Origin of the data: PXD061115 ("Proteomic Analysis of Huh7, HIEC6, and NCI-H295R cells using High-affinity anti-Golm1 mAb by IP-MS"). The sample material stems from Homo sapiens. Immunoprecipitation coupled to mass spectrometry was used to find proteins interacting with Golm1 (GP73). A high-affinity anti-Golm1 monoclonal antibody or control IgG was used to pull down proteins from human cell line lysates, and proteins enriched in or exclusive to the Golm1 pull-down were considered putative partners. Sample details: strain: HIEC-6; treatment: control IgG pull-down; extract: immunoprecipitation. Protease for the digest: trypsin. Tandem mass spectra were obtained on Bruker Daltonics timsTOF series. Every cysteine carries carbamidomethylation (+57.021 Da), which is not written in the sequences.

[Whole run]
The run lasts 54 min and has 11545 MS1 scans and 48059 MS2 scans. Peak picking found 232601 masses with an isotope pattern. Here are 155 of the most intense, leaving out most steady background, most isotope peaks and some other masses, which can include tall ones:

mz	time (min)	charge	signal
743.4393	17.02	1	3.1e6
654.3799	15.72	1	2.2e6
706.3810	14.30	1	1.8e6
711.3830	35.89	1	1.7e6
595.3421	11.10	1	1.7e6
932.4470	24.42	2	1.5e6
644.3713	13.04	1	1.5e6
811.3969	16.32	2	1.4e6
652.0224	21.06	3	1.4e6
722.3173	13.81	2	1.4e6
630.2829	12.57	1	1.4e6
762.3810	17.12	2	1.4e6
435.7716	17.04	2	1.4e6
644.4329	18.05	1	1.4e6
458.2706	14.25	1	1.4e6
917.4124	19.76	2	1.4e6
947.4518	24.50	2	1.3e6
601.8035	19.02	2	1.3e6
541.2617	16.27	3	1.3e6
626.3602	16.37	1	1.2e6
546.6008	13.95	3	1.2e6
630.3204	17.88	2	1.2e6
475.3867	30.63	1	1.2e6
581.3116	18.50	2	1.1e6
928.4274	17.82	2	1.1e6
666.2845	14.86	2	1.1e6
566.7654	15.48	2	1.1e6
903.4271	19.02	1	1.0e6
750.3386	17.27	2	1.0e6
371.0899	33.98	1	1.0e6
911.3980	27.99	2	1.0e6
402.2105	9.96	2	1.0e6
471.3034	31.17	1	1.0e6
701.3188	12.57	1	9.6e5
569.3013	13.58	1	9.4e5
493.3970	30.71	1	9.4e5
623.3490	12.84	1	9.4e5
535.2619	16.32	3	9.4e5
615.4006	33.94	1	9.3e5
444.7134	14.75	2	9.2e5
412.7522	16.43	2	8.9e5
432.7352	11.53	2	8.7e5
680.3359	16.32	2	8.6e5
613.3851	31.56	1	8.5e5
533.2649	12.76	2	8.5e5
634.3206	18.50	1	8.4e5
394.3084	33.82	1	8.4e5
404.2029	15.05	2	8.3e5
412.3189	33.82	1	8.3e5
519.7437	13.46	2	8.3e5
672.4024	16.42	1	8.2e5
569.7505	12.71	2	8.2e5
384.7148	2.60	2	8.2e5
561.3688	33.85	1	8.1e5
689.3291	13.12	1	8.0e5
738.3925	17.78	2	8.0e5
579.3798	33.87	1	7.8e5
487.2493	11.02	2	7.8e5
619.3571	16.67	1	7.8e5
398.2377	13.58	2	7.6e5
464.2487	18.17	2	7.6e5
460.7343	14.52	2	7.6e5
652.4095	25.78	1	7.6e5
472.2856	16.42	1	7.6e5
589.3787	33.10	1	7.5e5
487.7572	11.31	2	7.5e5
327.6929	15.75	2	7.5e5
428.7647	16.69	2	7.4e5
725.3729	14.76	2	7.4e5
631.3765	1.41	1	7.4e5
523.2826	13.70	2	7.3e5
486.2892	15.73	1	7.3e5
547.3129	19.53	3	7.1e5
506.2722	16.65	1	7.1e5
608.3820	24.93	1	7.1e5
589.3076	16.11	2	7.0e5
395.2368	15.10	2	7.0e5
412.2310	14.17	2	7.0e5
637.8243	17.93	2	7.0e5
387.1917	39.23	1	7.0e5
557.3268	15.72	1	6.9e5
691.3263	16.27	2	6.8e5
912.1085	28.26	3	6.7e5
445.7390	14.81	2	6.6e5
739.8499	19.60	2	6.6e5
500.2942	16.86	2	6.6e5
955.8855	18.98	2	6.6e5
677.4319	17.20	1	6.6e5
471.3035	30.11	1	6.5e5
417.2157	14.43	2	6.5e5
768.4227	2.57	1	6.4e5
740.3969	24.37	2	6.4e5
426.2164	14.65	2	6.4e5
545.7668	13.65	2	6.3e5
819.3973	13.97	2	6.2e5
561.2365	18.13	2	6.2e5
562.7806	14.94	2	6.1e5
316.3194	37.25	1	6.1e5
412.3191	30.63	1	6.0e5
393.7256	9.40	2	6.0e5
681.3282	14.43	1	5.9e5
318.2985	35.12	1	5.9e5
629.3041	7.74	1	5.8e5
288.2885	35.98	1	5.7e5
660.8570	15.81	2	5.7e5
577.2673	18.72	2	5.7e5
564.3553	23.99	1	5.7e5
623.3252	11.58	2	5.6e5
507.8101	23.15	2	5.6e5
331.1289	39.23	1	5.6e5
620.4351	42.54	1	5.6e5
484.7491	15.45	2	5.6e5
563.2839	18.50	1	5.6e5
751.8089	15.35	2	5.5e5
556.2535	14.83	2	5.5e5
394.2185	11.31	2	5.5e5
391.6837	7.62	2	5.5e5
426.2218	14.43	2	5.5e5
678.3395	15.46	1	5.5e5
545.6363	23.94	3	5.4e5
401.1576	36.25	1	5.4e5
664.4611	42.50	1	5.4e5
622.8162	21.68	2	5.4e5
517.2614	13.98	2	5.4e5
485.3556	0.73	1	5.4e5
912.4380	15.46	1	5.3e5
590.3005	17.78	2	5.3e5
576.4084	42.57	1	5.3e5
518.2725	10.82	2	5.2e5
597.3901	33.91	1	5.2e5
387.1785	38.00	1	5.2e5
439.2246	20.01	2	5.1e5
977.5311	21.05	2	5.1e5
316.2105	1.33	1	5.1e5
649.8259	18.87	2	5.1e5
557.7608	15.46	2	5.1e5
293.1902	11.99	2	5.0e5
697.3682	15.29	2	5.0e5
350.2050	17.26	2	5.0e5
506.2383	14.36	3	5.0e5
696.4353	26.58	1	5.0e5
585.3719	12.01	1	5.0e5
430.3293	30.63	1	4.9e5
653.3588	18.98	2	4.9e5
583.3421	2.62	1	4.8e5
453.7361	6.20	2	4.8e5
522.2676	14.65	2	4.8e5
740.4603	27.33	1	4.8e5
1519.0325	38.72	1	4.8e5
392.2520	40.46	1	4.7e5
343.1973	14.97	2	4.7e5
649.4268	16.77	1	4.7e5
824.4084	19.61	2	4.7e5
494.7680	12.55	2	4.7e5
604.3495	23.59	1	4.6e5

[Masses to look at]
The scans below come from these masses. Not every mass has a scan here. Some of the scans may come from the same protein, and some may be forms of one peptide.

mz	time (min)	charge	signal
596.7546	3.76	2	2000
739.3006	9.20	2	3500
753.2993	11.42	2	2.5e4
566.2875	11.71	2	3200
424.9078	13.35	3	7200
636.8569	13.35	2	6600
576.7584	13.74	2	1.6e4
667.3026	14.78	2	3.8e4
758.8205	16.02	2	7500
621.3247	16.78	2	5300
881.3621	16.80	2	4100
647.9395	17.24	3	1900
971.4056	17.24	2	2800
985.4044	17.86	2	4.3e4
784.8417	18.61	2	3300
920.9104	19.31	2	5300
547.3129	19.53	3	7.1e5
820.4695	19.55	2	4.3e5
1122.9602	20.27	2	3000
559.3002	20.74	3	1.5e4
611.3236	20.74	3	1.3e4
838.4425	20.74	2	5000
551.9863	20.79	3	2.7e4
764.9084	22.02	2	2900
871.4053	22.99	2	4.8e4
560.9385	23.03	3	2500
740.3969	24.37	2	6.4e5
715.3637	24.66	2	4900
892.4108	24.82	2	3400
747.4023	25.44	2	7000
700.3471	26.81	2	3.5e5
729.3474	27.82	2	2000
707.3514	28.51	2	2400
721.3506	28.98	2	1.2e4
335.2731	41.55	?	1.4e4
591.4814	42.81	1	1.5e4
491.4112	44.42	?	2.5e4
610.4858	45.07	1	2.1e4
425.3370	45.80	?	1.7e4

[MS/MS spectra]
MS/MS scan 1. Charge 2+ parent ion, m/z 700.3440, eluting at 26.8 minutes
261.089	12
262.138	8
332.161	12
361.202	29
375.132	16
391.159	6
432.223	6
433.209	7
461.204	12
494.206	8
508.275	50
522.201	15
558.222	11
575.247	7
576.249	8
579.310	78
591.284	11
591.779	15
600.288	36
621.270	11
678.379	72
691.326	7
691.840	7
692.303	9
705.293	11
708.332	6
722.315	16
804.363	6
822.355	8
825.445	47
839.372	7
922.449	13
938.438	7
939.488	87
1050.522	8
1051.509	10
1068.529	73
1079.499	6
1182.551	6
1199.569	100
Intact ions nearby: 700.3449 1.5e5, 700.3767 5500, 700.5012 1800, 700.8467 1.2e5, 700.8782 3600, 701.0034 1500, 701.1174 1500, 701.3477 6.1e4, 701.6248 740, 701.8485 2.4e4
Fragment annotation: y(2) = 262.138, y(3) = 361.202, y(4) = 508.275, y(5) = 579.310, y(6) = 678.379, y(7) = 825.445, y(8) = 939.488, y(9) = 1068.529, y(10) = 1199.569, y(10)^2+ = 600.288, b(3) = 332.161, b(4) = 461.204, b(5) = 575.247, b(6) = 722.315, y(9)-H2O = 1050.522, y(9)-NH3 = 1051.509, y(10)-NH3 = 1182.551, y(10)-H2O^2+ = 591.284, y(10)-NH3^2+ = 591.779, b(5)-NH3 = 558.222, b(6)-NH3 = 705.293, a(4) = 433.209, int(ME) = 261.089, int(MEN) = 375.132, int(ENF) = 391.159, int(NFVA) = 432.223, int(MENF) = 522.201
Likeliest peptide: TVMENFVAFVDK (prob. 0.99)
From: Albumin (ALB, P02769, Bos taurus), a common contaminant

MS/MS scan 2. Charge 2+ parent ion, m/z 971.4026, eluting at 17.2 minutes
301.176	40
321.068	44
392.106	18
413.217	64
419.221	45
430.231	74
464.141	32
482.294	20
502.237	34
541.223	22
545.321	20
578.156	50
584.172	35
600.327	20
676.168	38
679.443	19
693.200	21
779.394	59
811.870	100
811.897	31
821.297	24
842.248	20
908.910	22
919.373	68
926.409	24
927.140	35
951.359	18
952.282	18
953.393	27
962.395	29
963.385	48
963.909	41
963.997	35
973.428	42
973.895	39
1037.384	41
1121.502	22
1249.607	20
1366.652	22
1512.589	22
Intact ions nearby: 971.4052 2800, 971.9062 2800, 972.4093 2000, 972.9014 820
Fragment annotation: y(4) = 430.231, y(6) = 600.327, y(11) = 1249.607, b(2) = 321.068, b(3) = 392.106, b(6) = 693.200, b(7) = 821.297, b(13) = 1512.589, prec-H2O^2+ = 962.395
Likeliest peptide: CCAADDKE(+14.02)ACFAVEGPK (prob. 0.35)
From: Albumin (ALB, P02769, Bos taurus), a common contaminant, if the peptide is right

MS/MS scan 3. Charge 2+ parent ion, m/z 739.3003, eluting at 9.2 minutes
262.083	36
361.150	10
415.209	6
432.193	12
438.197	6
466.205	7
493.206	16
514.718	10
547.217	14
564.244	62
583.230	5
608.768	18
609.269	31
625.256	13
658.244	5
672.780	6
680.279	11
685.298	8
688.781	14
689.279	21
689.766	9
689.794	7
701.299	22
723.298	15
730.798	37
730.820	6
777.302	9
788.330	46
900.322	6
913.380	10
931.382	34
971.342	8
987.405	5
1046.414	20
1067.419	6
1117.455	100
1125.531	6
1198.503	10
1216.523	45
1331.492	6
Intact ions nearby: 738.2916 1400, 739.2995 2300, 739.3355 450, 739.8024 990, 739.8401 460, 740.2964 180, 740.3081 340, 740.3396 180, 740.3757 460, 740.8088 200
Fragment annotation: y(4) = 493.206, y(5) = 564.244, y(6) = 701.299, y(7) = 788.330, y(8) = 931.382, y(8)^2+ = 466.205, y(9) = 1046.414, y(10) = 1117.455, y(11) = 1216.523, y(11)^2+ = 608.768, y(12)^2+ = 688.781, b(2) = 262.083, b(3) = 361.150, b(4) = 432.193, b(5) = 547.217, b(7) = 777.302, b(12) = 1331.492, y(8)-H2O = 913.380, y(9)-H2O^2+ = 514.718, y(11)-H2O = 1198.503, y(12)-NH3^2+ = 680.279, prec-NH3^2+ = 730.798, y(12)^2+ isotope = 689.279
Likeliest peptide: TCVADE(+14.02)SHAGCEK (prob. 0.90)
From: Albumin (ALB, P02769, Bos taurus), a common contaminant

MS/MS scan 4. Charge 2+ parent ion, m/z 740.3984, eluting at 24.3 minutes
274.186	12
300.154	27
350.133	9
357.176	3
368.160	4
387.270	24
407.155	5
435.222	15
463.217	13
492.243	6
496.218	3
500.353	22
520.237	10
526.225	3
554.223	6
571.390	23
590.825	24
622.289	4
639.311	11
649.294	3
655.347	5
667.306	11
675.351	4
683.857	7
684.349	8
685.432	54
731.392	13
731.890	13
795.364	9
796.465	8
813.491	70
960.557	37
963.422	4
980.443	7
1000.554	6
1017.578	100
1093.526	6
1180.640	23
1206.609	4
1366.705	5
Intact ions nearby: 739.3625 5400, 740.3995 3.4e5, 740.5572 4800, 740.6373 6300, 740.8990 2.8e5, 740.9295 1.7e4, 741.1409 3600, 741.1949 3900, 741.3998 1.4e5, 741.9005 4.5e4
Fragment annotation: y(2) = 274.186, y(3) = 387.270, y(4) = 500.353, y(5) = 571.390, y(6) = 685.432, y(7) = 813.491, y(8) = 960.557, y(9) = 1017.578, y(10) = 1180.640, y(10)^2+ = 590.825, y(11)^2+ = 655.347, y(12) = 1366.705, y(12)^2+ = 683.857, b(3) = 300.154, b(4) = 463.217, b(5) = 520.237, b(6) = 667.306, b(7) = 795.364, b(9) = 980.443, b(10) = 1093.526, b(11) = 1206.609, y(7)-NH3 = 796.465, y(9)-NH3 = 1000.554, b(6)-H2O = 649.294, b(9)-NH3 = 963.422, a(4) = 435.222, a(5) = 492.243, a(6) = 639.311, prec-H2O^2+ = 731.392, prec-NH3^2+ = 731.890, int(GEY) = 350.133, int(YGF) = 368.160, int(GEYG) = 407.155, int(YGFQ) = 496.218
Likeliest peptide: LGEYGFQNALIVR (prob. 0.99)
From: Albumin (ALB, P02769, Bos taurus), a common contaminant

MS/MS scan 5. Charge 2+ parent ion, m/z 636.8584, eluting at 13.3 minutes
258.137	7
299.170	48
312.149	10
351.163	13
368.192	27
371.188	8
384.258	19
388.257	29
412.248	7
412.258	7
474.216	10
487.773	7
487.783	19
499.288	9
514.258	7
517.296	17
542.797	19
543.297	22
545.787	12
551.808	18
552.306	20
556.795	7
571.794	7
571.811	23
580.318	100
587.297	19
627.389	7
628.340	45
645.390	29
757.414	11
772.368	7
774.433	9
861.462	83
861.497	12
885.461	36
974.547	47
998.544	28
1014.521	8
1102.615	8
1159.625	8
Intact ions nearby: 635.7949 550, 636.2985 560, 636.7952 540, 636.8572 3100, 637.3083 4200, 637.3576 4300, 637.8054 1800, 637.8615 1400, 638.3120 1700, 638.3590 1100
Fragment annotation: y(3) = 388.257, y(4) = 517.296, y(5) = 645.390, y(6) = 774.433, y(7) = 861.462, y(8) = 974.547, y(8)^2+ = 487.783, y(9) = 1102.615, y(9)^2+ = 551.808, y(10) = 1159.625, y(10)^2+ = 580.318, b(3) = 299.170, b(4) = 412.258, b(5) = 499.288, b(6) = 628.340, b(8) = 885.461, b(9) = 998.544, y(5)-H2O = 627.389, y(6)-NH3 = 757.414, y(9)-H2O^2+ = 542.797, y(9)-NH3^2+ = 543.297, y(10)-NH3^2+ = 571.811, a(4) = 384.258, int(SEKE) = 474.216, y(9)^2+ isotope = 552.306
Likeliest peptide: IGQLSEKEIQK (prob. 0.99)
From: Nexilin (NEXN, Q0ZGT2)

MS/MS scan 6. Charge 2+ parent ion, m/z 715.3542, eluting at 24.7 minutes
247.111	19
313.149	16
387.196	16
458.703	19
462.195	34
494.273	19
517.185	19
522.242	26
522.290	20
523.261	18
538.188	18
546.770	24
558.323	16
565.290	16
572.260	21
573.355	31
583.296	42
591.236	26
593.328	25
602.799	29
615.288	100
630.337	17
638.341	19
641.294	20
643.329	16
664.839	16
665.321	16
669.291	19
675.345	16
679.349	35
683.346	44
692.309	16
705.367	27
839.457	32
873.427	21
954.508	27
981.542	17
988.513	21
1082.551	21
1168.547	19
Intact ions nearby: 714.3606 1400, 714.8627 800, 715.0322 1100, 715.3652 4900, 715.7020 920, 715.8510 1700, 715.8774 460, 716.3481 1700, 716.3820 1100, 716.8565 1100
Fragment annotation: none
Likeliest peptide: unassigned

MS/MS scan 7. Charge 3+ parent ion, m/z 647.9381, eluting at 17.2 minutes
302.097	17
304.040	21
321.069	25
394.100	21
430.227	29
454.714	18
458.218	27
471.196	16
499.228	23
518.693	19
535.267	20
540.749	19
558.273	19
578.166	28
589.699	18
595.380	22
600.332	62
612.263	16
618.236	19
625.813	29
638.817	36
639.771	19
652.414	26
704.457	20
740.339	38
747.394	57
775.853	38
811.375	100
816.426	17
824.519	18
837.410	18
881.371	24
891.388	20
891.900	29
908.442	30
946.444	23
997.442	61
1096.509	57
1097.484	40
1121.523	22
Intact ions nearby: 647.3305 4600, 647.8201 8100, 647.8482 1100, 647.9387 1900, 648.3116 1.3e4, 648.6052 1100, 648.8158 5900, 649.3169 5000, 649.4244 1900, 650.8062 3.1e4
Fragment annotation: none
Likeliest peptide: no reliable match

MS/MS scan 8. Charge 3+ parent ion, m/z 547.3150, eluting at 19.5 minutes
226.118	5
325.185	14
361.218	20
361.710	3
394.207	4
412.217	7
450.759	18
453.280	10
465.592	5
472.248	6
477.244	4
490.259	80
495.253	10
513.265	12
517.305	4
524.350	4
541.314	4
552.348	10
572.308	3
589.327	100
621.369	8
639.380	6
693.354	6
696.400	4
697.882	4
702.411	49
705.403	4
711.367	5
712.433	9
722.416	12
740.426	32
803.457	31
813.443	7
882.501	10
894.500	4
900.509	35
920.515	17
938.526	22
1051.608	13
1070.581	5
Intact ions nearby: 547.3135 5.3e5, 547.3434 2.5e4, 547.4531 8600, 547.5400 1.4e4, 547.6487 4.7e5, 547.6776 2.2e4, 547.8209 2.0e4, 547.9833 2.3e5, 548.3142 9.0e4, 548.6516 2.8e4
Fragment annotation: y(3) = 361.218, y(4) = 490.259, y(5) = 589.327, y(6) = 702.411, y(7) = 803.457, y(8) = 900.509, y(8)^2+ = 450.759, b(4) = 453.280, b(5) = 552.348, b(6) = 639.380, b(7) = 740.426, b(9) = 938.526, b(10) = 1051.608, y(4)-H2O = 472.248, y(8)-H2O = 882.501, y(10)-H2O = 1070.581, y(13)-H2O^2+ = 697.882, b(6)-H2O = 621.369, b(7)-H2O = 722.416, b(7)-H2O^2+ = 361.710, b(9)-H2O = 920.515, b(10)-H2O^2+ = 517.305, a(5) = 524.350, a(7) = 712.433, prec-H2O^3+ = 541.314, int(PQ) = 226.118, int(VPQ) = 325.185, int(PQVS) = 412.217, int(PQVST) = 513.265
Likeliest peptide: KVPQVSTPTLVEVSR (prob. 0.99)
From: Albumin (ALB, P02769, Bos taurus), a common contaminant

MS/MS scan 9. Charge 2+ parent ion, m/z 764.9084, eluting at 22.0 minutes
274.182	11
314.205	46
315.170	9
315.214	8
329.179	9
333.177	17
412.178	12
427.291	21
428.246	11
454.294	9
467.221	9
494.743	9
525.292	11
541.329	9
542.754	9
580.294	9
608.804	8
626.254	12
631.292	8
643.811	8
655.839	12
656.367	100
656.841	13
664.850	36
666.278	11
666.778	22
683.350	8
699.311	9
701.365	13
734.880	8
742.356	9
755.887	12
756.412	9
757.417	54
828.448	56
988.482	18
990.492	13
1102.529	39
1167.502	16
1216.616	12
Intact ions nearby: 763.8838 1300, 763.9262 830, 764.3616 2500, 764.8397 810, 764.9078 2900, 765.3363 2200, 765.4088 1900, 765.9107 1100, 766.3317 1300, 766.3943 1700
Fragment annotation: y(2) = 274.182, y(6) = 656.367, y(7) = 757.417, y(8) = 828.448, y(9) = 988.482, y(9)^2+ = 494.743, y(10) = 1102.529, y(12)^2+ = 664.850, b(3) = 314.205, b(4) = 427.291, b(5) = 541.329, b(6) = 701.365, y(10)-H2O^2+ = 542.754, y(12)-H2O^2+ = 655.839, b(6)-H2O = 683.350, prec-H2O^2+ = 755.887
Likeliest peptide: SILLNCATPDAVVR (prob. 0.99)
From: E3 ubiquitin-protein ligase RNF213 (RNF213, Q63HN8)

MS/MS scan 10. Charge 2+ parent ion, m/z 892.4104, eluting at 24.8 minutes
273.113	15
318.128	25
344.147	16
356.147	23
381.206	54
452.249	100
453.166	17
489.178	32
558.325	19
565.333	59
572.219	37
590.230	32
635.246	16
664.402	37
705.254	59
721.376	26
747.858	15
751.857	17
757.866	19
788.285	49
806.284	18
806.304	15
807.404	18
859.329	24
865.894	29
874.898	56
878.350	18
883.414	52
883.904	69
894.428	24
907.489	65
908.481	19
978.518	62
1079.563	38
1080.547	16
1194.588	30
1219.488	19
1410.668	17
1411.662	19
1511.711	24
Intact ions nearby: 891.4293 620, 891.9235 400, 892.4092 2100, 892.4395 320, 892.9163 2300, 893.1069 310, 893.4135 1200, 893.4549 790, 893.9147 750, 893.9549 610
Fragment annotation: y(3) = 381.206, y(4) = 452.249, y(5) = 565.333, y(6) = 664.402, y(8) = 907.489, y(9) = 978.518, y(10) = 1079.563, y(11) = 1194.588, y(13) = 1410.668, y(14) = 1511.711, b(2) = 273.113, b(4) = 489.178, b(5) = 590.230, b(6) = 705.254, b(7) = 806.304, b(11) = 1219.488, y(14)-NH3^2+ = 747.858, b(3)-H2O = 356.147, b(5)-H2O = 572.219, b(7)-H2O = 788.285, b(8)-H2O = 859.329, prec-H2O^2+ = 883.414, prec-NH3^2+ = 883.904, int(TTD) = 318.128, y(13) isotope = 1411.662
Likeliest peptide: (+42.01)-ETTDTDTADQVIASFK (prob. 0.90)
From: Alpha-actinin-4 (ACTN4, O43707)

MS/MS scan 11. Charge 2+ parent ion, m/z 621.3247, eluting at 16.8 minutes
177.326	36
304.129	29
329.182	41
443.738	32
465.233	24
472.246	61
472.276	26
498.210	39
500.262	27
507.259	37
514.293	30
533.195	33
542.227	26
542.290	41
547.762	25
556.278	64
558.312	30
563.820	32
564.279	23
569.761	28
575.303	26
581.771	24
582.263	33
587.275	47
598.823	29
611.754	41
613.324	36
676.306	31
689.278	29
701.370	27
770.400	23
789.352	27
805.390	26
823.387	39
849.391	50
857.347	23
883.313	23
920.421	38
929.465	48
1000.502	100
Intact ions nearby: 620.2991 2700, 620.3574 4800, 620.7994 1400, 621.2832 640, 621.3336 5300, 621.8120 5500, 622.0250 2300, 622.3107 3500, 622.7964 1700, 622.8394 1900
Fragment annotation: y(4) = 472.246, y(5) = 587.275, y(10) = 1000.502, b(6) = 542.290, b(8) = 770.400, a(6) = 514.293
Likeliest peptide: IQGGSVLDPAER (prob. 0.90)
From: Isoform 6 of Dystonin (DST, Q03001-11)

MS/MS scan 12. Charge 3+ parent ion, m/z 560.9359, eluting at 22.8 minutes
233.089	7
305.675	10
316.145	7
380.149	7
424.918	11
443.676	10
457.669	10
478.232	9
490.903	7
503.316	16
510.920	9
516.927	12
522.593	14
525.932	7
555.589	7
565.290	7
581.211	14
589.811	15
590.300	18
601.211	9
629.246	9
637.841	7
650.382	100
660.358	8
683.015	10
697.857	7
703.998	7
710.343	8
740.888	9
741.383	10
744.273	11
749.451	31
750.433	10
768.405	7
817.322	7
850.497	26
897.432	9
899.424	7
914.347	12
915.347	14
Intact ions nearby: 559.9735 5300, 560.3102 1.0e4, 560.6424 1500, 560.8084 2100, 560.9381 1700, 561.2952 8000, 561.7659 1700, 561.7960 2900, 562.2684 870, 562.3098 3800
Fragment annotation: y(4) = 503.316, y(5) = 650.382, y(6) = 749.451, y(7) = 850.497, y(13)^3+ = 522.593, b(5) = 581.211, b(6) = 744.273, b(8)-H2O = 914.347, b(8)-H2O^2+ = 457.669, int(PHACY) = 629.246
Likeliest peptide: DPHACYSTVFDKLK (prob. 0.90)
From: Albumin (ALB, P02769, Bos taurus), a common contaminant

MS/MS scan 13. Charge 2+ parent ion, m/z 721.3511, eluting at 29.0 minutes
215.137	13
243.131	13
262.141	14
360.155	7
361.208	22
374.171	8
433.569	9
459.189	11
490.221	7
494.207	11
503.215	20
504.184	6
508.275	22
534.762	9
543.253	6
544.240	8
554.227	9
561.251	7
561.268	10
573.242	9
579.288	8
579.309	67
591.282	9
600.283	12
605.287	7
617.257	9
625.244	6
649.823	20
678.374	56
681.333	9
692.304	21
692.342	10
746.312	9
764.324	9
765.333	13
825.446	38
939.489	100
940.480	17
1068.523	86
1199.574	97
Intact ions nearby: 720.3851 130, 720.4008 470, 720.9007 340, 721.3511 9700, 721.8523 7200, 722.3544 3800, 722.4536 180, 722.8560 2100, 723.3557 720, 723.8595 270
Against scan 1, the neutral mass is about 42.01 Da heavier. Recurring here: that scan's y(4), y(5), y(6), y(7), y(8), y(9), y(10) and y(10)^2+. Moved by the same mass: that scan's b(3) to 374.171, b(4) to 503.215, b(5) to 617.257, b(6) to 764.324.
Fragment annotation: y(2) = 262.141, y(3) = 361.208, y(4) = 508.275, y(5) = 579.309, y(6) = 678.374, y(7) = 825.446, y(8) = 939.489, y(9) = 1068.523, y(9)^2+ = 534.762, y(10) = 1199.574, y(10)^2+ = 600.283, y(11)^2+ = 649.823, b(2) = 243.131, b(3) = 374.171, b(4) = 503.215, b(5) = 617.257, b(6) = 764.324, y(10)-H2O^2+ = 591.282, b(6)-H2O = 746.312, a(2) = 215.137, int(VME) = 360.155
Likeliest peptide: (+42.01)-TVMENFVAFVDK (prob. 0.85)
From: Albumin (ALB, P02769, Bos taurus), a common contaminant

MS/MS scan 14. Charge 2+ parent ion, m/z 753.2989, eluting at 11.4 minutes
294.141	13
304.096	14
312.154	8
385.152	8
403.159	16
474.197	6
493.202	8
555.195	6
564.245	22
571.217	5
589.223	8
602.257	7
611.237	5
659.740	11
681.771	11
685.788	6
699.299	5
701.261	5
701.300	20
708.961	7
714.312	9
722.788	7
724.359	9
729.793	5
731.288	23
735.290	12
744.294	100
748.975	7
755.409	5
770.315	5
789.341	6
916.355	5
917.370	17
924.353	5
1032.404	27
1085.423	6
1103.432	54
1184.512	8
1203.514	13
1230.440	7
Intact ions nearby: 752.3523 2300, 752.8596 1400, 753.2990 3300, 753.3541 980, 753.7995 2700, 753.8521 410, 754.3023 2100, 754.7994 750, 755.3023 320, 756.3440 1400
Relative to scan 3, the neutral mass is about 28.00 Da heavier. Shared peaks include that scan's y(4), y(5) and y(6).
Fragment annotation: y(4) = 493.202, y(5) = 564.245, y(6) = 701.300, y(8) = 917.370, y(9) = 1032.404, y(10) = 1103.432, y(12)^2+ = 681.771, b(2) = 304.096, b(3) = 403.159, b(4) = 474.197, b(5) = 589.223, b(11) = 1230.440, y(7)-H2O = 770.315, y(10)-H2O = 1085.423, y(11)-H2O = 1184.512, b(3)-H2O = 385.152, b(5)-H2O = 571.217, b(8)-H2O = 924.353, prec-H2O^2+ = 744.294
Likeliest peptide: (+42.01)-TCVADESHAGCEK (prob. 0.85)
From: Albumin (ALB, P02769, Bos taurus), a common contaminant

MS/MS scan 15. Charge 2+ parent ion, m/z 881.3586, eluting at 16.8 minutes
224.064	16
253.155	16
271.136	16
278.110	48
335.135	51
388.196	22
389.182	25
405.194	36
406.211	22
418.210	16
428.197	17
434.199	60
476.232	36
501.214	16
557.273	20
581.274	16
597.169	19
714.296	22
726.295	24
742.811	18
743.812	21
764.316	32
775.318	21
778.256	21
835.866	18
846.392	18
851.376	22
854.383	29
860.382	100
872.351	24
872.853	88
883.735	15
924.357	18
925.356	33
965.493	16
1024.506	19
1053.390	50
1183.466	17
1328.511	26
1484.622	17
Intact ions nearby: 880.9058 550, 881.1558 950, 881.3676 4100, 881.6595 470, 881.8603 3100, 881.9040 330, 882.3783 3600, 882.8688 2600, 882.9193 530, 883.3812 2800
Fragment annotation: y(3) = 405.194, y(4) = 476.232, y(6) = 764.316, y(7) = 924.357, y(8) = 1053.390, y(10) = 1328.511, y(11)^2+ = 714.296, y(12) = 1484.622, y(12)^2+ = 742.811, b(2) = 278.110, b(3) = 335.135, b(4) = 434.199, b(5) = 581.274, prec-H2O^2+ = 872.351, prec-NH3^2+ = 872.853, int(NGV) = 271.136
Likeliest peptide: YNGVFQECCQAE(+14.02)DK (prob. 0.50); or YNGVFQECCQAED(+14.02)K (prob. 0.40)
From: Albumin (ALB, P02769, Bos taurus), a common contaminant

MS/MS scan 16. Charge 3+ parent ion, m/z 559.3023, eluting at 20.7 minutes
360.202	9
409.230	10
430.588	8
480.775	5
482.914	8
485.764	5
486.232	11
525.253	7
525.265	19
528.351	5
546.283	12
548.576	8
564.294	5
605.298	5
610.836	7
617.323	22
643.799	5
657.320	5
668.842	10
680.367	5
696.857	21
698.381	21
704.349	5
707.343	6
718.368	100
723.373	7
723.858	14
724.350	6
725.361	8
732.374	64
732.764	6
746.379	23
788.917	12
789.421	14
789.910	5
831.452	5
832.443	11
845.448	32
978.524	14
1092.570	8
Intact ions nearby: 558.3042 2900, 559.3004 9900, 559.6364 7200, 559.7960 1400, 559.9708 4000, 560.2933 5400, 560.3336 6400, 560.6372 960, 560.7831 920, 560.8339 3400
Fragment annotation: y(4) = 546.283, y(5) = 617.323, y(6) = 718.368, y(7) = 831.452, y(8) = 978.524, y(9) = 1092.570, y(10)^2+ = 610.836, y(12)^2+ = 696.857, y(13)^2+ = 732.374, y(14)^2+ = 788.917, b(7) = 698.381, b(8) = 845.448, y(13)-H2O^2+ = 723.373, y(13)-NH3^2+ = 723.858, b(7)-H2O = 680.367, y(14)^2+ isotope = 789.421
Likeliest peptide: VLAGDKNFITAEELR (prob. 0.99)
From: Alpha-actinin-4 (ACTN4, O43707)

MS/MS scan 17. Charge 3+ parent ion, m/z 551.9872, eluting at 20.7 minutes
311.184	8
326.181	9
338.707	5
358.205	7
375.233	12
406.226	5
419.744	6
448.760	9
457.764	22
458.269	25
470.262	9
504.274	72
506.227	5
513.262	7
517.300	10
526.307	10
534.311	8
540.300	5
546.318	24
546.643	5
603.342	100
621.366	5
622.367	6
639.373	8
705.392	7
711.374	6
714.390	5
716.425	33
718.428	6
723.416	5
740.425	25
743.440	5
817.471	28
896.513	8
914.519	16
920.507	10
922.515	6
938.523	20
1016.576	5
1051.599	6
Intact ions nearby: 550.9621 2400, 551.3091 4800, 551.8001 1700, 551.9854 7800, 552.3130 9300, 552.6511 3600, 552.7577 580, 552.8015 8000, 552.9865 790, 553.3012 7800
Relative to scan 8, the neutral mass is about 14.02 Da heavier. Recurring here: that scan's b(6), b(7), b(9) and b(10). Moved by the same mass: that scan's y(3) to 375.233, y(4) to 504.274, y(5) to 603.342, y(6) to 716.425, y(7) to 817.471.
Fragment annotation: y(3) = 375.233, y(4) = 504.274, y(5) = 603.342, y(6) = 716.425, y(7) = 817.471, y(8) = 914.519, y(8)^2+ = 457.764, b(6) = 639.373, b(7) = 740.425, b(9) = 938.523, b(10) = 1051.599, b(10)^2+ = 526.307, y(3)-NH3 = 358.205, y(8)-H2O = 896.513, y(8)-H2O^2+ = 448.760, b(6)-H2O = 621.366, b(6)-H2O^2+ = 311.184, b(9)-H2O = 920.507, b(10)-H2O^2+ = 517.300, int(PQVST) = 513.262, int(PTLVE) = 540.300, y(8)^2+ isotope = 458.269
Likeliest peptide: KVPQVSTPTLVEVSR(+14.02) (prob. 0.80); or KVPQVSTPTLVE(+14.02)VSR (prob. 0.10)
From: Albumin (ALB, P02769, Bos taurus), a common contaminant

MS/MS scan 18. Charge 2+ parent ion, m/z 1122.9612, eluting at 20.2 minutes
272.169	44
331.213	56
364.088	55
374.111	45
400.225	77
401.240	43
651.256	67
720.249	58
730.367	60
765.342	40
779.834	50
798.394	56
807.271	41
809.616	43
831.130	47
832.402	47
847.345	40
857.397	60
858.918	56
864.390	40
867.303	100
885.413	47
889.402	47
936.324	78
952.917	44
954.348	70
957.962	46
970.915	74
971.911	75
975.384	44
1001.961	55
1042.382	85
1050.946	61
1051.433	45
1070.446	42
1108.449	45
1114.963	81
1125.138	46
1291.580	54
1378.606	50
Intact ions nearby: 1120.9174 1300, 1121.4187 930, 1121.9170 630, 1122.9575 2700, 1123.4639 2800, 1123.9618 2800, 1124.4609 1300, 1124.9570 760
Fragment annotation: y(2) = 272.169, y(3) = 400.225, y(6) = 730.367, y(12) = 1291.580, y(13) = 1378.606, y(18)^2+ = 970.915, y(19)^2+ = 1050.946, b(7) = 720.249, b(8) = 867.303, b(9) = 954.348, b(9)-H2O = 936.324
Likeliest peptide: GSCCGPTFSSLSCGGGCLQPR (prob. 0.75)

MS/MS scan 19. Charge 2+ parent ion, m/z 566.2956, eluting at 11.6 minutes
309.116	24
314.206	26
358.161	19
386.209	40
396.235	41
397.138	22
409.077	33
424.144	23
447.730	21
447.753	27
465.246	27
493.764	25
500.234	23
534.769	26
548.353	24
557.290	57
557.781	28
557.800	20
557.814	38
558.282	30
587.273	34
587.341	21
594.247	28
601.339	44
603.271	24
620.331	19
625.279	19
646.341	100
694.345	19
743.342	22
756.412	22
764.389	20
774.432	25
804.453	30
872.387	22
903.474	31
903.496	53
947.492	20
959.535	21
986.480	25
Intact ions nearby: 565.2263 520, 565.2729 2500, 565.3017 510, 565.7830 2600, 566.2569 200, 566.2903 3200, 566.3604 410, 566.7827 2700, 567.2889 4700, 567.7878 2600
Fragment annotation: y(5) = 646.341, y(6) = 774.432, y(7) = 903.474, b(3) = 358.161, b(7) = 872.387, y(6)-H2O = 756.412, prec-H2O^2+ = 557.290, prec-NH3^2+ = 557.781, int(QEEL) = 500.234, prec-NH3^2+ isotope = 558.282
Likeliest peptide: DLEKQEELK (prob. 0.95)
From: Centromere-associated protein E (CENPE, Q02224)

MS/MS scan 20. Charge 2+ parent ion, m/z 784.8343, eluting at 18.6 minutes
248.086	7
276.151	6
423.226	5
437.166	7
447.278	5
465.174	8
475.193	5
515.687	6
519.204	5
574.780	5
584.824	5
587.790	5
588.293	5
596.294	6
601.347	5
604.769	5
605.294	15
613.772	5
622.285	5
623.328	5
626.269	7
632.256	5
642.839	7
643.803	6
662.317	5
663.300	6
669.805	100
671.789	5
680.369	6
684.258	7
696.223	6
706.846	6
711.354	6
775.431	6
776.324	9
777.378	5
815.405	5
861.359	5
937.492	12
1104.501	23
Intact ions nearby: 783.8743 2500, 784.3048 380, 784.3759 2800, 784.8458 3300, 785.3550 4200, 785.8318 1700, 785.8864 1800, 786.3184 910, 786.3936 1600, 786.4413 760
Fragment annotation: none
Likeliest peptide: unidentified

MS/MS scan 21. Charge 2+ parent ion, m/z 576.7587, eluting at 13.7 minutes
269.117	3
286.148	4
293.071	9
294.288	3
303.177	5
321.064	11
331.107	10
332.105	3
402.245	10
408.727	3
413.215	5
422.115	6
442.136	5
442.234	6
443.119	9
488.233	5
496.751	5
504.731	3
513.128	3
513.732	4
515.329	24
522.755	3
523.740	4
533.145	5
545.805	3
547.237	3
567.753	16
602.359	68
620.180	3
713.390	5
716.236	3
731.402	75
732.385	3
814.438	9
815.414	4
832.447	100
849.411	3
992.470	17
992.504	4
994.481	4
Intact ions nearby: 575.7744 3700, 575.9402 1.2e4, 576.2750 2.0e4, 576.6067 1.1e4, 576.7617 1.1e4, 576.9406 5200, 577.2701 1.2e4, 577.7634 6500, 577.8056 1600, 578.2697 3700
Fragment annotation: y(2) = 303.177, y(3) = 402.245, y(4) = 515.329, y(5) = 602.359, y(6) = 731.402, y(7) = 832.447, y(8) = 992.470, b(2) = 321.064, b(3) = 422.115, y(2)-NH3 = 286.148, y(6)-H2O = 713.390, y(7)-H2O = 814.438, y(7)-NH3 = 815.414, y(8)-NH3^2+ = 488.233, b(4)-H2O = 533.145, b(5)-H2O = 620.180, a(2) = 293.071, prec-H2O^2+ = 567.753
Likeliest peptide: CCTESLVNR(+14.02) (prob. 0.90)
From: Albumin (ALB, P02769, Bos taurus), a common contaminant

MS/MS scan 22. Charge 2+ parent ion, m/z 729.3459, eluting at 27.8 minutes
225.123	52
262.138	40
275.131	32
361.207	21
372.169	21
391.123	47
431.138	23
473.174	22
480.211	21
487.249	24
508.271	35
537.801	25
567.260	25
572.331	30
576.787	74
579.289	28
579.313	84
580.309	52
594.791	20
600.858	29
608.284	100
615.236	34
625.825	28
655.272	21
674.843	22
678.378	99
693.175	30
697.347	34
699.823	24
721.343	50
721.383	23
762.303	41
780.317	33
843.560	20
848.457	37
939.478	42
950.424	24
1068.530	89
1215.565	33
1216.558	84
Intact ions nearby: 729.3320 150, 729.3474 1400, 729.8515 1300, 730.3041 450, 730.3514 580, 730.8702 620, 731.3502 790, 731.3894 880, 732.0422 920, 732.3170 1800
Compared with scan 13, this peptide measures about 15.99 Da heavier. The peaks in common include scan 13's y(2), y(3), y(4), y(5), y(6), y(8) and y(9). Shifted by that mass, divided by the ion's charge: that scan's b(6) to 780.317, y(10) to 1215.565, y(10)^2+ to 608.284.
Fragment annotation: y(2) = 262.138, y(3) = 361.207, y(4) = 508.271, y(5) = 579.313, y(6) = 678.378, y(8) = 939.478, y(9) = 1068.530, y(10) = 1215.565, y(10)^2+ = 608.284, b(6) = 780.317, b(8) = 950.424, b(2)-H2O = 225.123, b(5)-H2O = 615.236, b(6)-H2O = 762.303, prec-CH4SO^2+ = 697.347, int(M(+15.99)EN) = 391.123
Likeliest peptide: (+42.01)-TVM(+15.99)ENFVAFVDK (prob. 0.85)
From: Albumin (ALB, P02769, Bos taurus), a common contaminant

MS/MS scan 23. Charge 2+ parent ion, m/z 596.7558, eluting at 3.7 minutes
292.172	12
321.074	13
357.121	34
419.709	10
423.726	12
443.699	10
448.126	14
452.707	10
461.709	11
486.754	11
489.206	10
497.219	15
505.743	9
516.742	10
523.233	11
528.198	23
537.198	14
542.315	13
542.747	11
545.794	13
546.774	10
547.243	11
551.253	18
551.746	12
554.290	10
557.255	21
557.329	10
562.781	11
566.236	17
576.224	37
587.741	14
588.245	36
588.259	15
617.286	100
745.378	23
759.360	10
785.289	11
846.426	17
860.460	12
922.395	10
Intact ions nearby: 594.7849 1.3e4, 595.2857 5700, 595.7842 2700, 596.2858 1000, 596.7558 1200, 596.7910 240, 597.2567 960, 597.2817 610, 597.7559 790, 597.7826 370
Fragment annotation: y(5) = 617.286, y(6) = 745.378, y(7) = 846.426, b(3) = 448.126, b(4) = 576.224, b(6)-NH3 = 785.289, prec-NH3^2+ = 588.245
Likeliest peptide: (+26.02)-CCTKPESER (prob. 0.25)
From: Albumin (ALB, P02769, Bos taurus), a common contaminant, if the peptide is right

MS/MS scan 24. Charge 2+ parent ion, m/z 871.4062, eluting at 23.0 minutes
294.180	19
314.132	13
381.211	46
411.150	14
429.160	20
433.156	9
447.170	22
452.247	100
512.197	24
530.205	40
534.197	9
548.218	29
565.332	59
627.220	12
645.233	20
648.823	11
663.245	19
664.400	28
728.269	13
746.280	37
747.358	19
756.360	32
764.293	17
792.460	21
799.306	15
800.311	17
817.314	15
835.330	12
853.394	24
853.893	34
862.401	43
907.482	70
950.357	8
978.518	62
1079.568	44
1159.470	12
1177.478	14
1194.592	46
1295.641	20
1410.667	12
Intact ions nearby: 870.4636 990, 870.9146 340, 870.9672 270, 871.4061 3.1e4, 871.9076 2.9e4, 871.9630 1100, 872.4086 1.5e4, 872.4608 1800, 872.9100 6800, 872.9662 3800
Compared with scan 10, this peptide measures about 42.01 Da lighter. Shared peaks include that scan's y(4), y(5), y(6), y(8), y(9), y(10), y(11) and y(13). Shifted by that mass: that scan's b(4) to 447.170, b(5) to 548.218, b(6) to 663.245, b(7) to 764.293, b(11) to 1177.478.
Fragment annotation: y(2) = 294.180, y(3) = 381.211, y(4) = 452.247, y(5) = 565.332, y(6) = 664.400, y(7) = 792.460, y(8) = 907.482, y(9) = 978.518, y(10) = 1079.568, y(11) = 1194.592, y(12) = 1295.641, y(13) = 1410.667, y(14)^2+ = 756.360, b(4) = 447.170, b(5) = 548.218, b(6) = 663.245, b(7) = 764.293, b(8) = 835.330, b(9) = 950.357, b(11) = 1177.478, y(14)-H2O^2+ = 747.358, b(3)-H2O = 314.132, b(4)-H2O = 429.160, b(5)-H2O = 530.205, b(6)-H2O = 645.233, b(7)-H2O = 746.280, b(8)-H2O = 817.314, b(11)-H2O = 1159.470, prec-H2O^2+ = 862.401, int(TDTD) = 433.156
Likeliest peptide: ETTDTDTADQVIASFK (prob. 0.99)
From: Alpha-actinin-4 (ACTN4, O43707)

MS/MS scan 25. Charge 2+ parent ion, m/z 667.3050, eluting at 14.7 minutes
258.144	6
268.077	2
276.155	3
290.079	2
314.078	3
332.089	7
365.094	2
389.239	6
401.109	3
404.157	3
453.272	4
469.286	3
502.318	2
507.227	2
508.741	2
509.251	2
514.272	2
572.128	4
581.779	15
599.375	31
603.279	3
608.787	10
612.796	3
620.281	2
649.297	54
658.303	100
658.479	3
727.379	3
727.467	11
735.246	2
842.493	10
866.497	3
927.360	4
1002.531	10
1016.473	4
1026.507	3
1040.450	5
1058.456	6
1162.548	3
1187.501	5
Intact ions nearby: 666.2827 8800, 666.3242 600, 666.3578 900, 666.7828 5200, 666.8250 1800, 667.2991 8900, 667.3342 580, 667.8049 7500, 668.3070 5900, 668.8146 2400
Fragment annotation: y(2) = 276.155, y(3) = 389.239, y(4) = 502.318, y(5) = 599.375, y(6) = 727.467, y(7) = 842.493, y(8) = 1002.531, y(9) = 1162.548, y(9)^2+ = 581.779, b(2) = 332.089, b(5) = 735.246, b(8) = 1058.456, b(9) = 1187.501, y(2)-H2O = 258.144, b(2)-H2O = 314.078, b(7)-H2O = 927.360, b(8)-H2O = 1040.450, prec-H2O^2+ = 658.303, int(CDK) = 404.157
Likeliest peptide: (+42.01)-ECCDKPLLEK (prob. 0.80)
From: Albumin (ALB, P02769, Bos taurus), a common contaminant, if the peptide is right

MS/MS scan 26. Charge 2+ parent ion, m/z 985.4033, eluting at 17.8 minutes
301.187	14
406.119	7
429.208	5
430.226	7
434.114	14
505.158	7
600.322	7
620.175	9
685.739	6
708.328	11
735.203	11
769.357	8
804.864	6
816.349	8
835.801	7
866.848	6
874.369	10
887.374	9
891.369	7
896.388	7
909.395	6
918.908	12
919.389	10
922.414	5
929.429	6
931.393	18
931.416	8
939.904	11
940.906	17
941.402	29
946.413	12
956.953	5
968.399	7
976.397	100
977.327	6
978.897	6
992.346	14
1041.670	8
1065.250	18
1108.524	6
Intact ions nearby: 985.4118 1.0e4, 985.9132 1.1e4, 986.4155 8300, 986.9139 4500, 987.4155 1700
Fragment annotation: y(3) = 301.187, y(4) = 430.226, y(6) = 600.322, b(3) = 434.114, b(4) = 505.158, b(5) = 620.175, b(6) = 735.203, b(8) = 992.346, b(11)^2+ = 685.739, a(3) = 406.119, prec-H2O^2+ = 976.397
Likeliest peptide: (+42.01)-CCAADDKEACFAVEGPK (prob. 0.85)
From: Albumin (ALB, P02769, Bos taurus), a common contaminant

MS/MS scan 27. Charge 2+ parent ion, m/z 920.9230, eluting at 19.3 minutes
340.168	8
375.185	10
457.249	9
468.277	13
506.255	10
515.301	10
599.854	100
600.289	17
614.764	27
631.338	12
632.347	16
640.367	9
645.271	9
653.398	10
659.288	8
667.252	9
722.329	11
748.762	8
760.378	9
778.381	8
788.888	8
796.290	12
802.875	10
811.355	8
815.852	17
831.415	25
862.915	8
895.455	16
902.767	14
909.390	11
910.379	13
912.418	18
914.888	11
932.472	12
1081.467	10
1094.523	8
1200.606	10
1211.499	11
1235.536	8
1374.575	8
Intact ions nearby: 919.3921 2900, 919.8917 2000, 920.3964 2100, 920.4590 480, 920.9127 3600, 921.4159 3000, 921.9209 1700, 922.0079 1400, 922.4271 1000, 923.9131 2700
Fragment annotation: y(5) = 667.252, y(6) = 796.290, y(7) = 909.390, y(9) = 1081.467, y(13)^2+ = 815.852, b(4) = 468.277, b(5) = 631.338, b(6) = 760.378, b(7) = 831.415, b(8) = 932.472, prec-NH3^2+ = 912.418
Likeliest peptide: (+26.02)-LAKEYEATLEECCAK (prob. 0.80)
From: Albumin (ALB, P02769, Bos taurus), a common contaminant, if the peptide is right

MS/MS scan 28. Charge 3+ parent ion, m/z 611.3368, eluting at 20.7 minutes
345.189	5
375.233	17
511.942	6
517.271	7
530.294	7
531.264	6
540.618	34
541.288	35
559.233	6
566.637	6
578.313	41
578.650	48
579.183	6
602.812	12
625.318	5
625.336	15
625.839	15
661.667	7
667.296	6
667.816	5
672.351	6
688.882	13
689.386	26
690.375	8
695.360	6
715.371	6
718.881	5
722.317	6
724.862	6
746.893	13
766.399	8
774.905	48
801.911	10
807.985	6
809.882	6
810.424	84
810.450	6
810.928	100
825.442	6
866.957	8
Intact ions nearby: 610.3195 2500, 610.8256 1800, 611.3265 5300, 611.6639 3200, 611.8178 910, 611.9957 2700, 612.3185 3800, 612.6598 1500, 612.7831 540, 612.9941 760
Against scan 16, this peptide measures about 156.10 Da heavier. Moved by the same mass, divided by the ion's charge: that scan's y(10)^2+ to 688.882 (y(11)^2+ here), y(12)^2+ to 774.905 (y(13)^2+ here), y(13)^2+ to 810.424 (y(14)^2+ here).
Fragment annotation: y(11)^2+ = 688.882, y(13)^2+ = 774.905, y(14)^2+ = 810.424, y(14)^3+ = 540.618, y(15)^3+ = 578.313, b(10)^2+ = 530.294, y(13)-NH3^2+ = 766.399, y(14)-NH3^2+ = 801.911, y(15)^3+ isotope = 578.650, y(14)^2+ isotope = 810.928
Likeliest peptide: VLAGDKNFITAEELRR (prob. 0.90)
From: Alpha-actinin-4 (ACTN4, O43707)

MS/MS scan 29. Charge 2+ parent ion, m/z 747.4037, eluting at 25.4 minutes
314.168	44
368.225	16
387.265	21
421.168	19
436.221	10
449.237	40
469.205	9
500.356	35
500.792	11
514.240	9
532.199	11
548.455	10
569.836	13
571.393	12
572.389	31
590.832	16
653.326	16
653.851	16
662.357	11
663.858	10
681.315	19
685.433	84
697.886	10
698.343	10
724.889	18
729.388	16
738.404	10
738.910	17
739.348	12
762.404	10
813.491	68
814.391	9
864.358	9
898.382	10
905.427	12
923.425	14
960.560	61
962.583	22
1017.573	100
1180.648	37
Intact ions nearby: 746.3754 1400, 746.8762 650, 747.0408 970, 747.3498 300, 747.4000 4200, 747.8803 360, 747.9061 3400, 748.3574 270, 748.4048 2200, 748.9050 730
Against scan 4, this peptide measures about 14.01 Da heavier. Shared peaks include that scan's y(4), y(5), y(6), y(7), y(8), y(9), y(10) and y(10)^2+. Moved by the same mass, divided by the ion's charge: scan 4's b(3) to 314.168, b(6) to 681.315, y(11)^2+ to 662.357.
Fragment annotation: y(3) = 387.265, y(4) = 500.356, y(5) = 571.393, y(6) = 685.433, y(7) = 813.491, y(8) = 960.560, y(9) = 1017.573, y(10) = 1180.648, y(10)^2+ = 590.832, y(11)^2+ = 662.357, b(3) = 314.168, b(6) = 681.315, b(8) = 923.425, y(9)-NH3^2+ = 500.792, y(11)-NH3^2+ = 653.851, b(8)-H2O = 905.427, a(6) = 653.326, prec-H2O^2+ = 738.404, prec-NH3^2+ = 738.910, int(GE(+14.02)YG) = 421.168
Likeliest peptide: LGE(+14.02)YGFQNALIVR (prob. 0.90)
From: Albumin (ALB, P02769, Bos taurus), a common contaminant

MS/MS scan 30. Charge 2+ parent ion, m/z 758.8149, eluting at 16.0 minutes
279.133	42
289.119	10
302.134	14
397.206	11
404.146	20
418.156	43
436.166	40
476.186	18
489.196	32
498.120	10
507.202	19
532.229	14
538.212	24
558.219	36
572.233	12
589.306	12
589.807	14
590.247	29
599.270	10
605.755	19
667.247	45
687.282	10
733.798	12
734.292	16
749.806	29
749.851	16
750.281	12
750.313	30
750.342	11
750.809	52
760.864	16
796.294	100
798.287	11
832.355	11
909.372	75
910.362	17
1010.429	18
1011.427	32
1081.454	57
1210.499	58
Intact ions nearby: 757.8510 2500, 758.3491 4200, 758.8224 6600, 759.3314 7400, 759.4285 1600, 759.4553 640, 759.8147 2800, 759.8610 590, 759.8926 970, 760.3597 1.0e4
Fragment annotation: y(4) = 538.212, y(5) = 667.247, y(6) = 796.294, y(7) = 909.372, y(8) = 1010.429, y(9) = 1081.454, y(10) = 1210.499, y(10)^2+ = 605.755, y(11)^2+ = 687.282, b(3) = 436.166, b(4) = 507.202, y(9)-H2O^2+ = 532.229, b(2)-H2O = 289.119, b(3)-H2O = 418.156, b(4)-H2O = 489.196, b(5)-H2O = 590.247, b(7)-H2O = 832.355, a(2) = 279.133, prec-H2O^2+ = 749.806, prec-NH3^2+ = 750.313, int(EAT) = 302.134, prec-NH3^2+ isotope = 750.809
Likeliest peptide: E(+14.02)YEATLEECCAK (prob. 0.90)
From: Albumin (ALB, P02769, Bos taurus), a common contaminant

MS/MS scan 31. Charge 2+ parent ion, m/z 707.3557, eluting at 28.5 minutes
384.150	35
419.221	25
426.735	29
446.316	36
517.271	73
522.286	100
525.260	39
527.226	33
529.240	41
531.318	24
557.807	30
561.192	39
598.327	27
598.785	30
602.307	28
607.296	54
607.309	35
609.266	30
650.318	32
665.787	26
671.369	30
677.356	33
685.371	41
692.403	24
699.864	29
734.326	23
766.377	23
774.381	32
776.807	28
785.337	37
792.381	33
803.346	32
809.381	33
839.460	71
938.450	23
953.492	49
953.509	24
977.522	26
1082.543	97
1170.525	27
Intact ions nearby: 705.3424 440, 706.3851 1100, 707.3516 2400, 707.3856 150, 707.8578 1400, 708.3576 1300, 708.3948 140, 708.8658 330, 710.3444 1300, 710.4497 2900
Fragment annotation: none
Likeliest peptide: no reliable match

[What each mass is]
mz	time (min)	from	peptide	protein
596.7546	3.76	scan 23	(+26.02)-CCTKPESER (only a guess)	ALB of Bos taurus, a contaminant, if the peptide is right
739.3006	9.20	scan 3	TCVADE(+14.02)SHAGCEK	ALB of Bos taurus, a contaminant
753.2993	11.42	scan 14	(+42.01)-TCVADESHAGCEK	ALB of Bos taurus, a contaminant
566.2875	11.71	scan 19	DLEKQEELK	CENPE
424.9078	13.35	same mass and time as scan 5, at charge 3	IGQLSEKEIQK	NEXN
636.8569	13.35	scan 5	IGQLSEKEIQK	NEXN
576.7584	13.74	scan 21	CCTESLVNR(+14.02)	ALB of Bos taurus, a contaminant
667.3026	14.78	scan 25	(+42.01)-ECCDKPLLEK (uncertain)	ALB of Bos taurus, a contaminant, if the peptide is right
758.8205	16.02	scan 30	E(+14.02)YEATLEECCAK	ALB of Bos taurus, a contaminant
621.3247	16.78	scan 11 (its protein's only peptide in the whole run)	IQGGSVLDPAER	DST (rests on one peptide)
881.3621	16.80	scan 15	YNGVFQECCQAE(+14.02)DK (site uncertain)	ALB of Bos taurus, a contaminant
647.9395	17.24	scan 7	unknown	-
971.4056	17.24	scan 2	CCAADDKE(+14.02)ACFAVEGPK (only a guess)	ALB of Bos taurus, a contaminant, if the peptide is right
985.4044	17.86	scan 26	(+42.01)-CCAADDKEACFAVEGPK	ALB of Bos taurus, a contaminant
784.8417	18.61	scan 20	unknown	-
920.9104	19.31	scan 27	(+26.02)-LAKEYEATLEECCAK (uncertain)	ALB of Bos taurus, a contaminant, if the peptide is right
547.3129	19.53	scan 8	KVPQVSTPTLVEVSR	ALB of Bos taurus, a contaminant
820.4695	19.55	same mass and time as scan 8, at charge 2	KVPQVSTPTLVEVSR	ALB of Bos taurus, a contaminant
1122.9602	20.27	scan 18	GSCCGPTFSSLSCGGGCLQPR (uncertain)	-
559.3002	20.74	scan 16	VLAGDKNFITAEELR	ACTN4
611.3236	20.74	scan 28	VLAGDKNFITAEELRR	ACTN4
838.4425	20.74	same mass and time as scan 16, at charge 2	VLAGDKNFITAEELR	ACTN4
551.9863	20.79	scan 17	KVPQVSTPTLVEVSR(+14.02) (site uncertain)	ALB of Bos taurus, a contaminant
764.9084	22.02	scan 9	SILLNCATPDAVVR	RNF213
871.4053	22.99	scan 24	ETTDTDTADQVIASFK	ACTN4
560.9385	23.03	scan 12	DPHACYSTVFDKLK	ALB of Bos taurus, a contaminant
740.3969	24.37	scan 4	LGEYGFQNALIVR	ALB of Bos taurus, a contaminant
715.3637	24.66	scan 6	unknown	-
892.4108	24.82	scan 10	(+42.01)-ETTDTDTADQVIASFK	ACTN4
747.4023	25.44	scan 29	LGE(+14.02)YGFQNALIVR	ALB of Bos taurus, a contaminant
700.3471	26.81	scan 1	TVMENFVAFVDK	ALB of Bos taurus, a contaminant
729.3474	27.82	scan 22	(+42.01)-TVM(+15.99)ENFVAFVDK	ALB of Bos taurus, a contaminant
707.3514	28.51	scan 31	unknown	-
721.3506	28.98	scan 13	(+42.01)-TVMENFVAFVDK	ALB of Bos taurus, a contaminant
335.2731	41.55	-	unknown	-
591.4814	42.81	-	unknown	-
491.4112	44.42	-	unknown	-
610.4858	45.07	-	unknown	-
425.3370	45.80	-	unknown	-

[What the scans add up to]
- Scans 1, 3, 4, 8, 12, 13, 14, 15, 17, 21, 22, 26, 29 and 30: 9 peptides of Albumin (ALB, P02769, Bos taurus), a common contaminant. These scans cover residues 76-88, 184-197, 375-386, 388-401, 421-433, 437-451, 499-507 and 569-597 of its 607 residues. Scans 2, 23, 25 and 27 may belong here too.
- Scans 10, 16, 24 and 28: 3 peptides of Alpha-actinin-4 (ACTN4, O43707). These scans cover residues 838-869 of its 911 residues.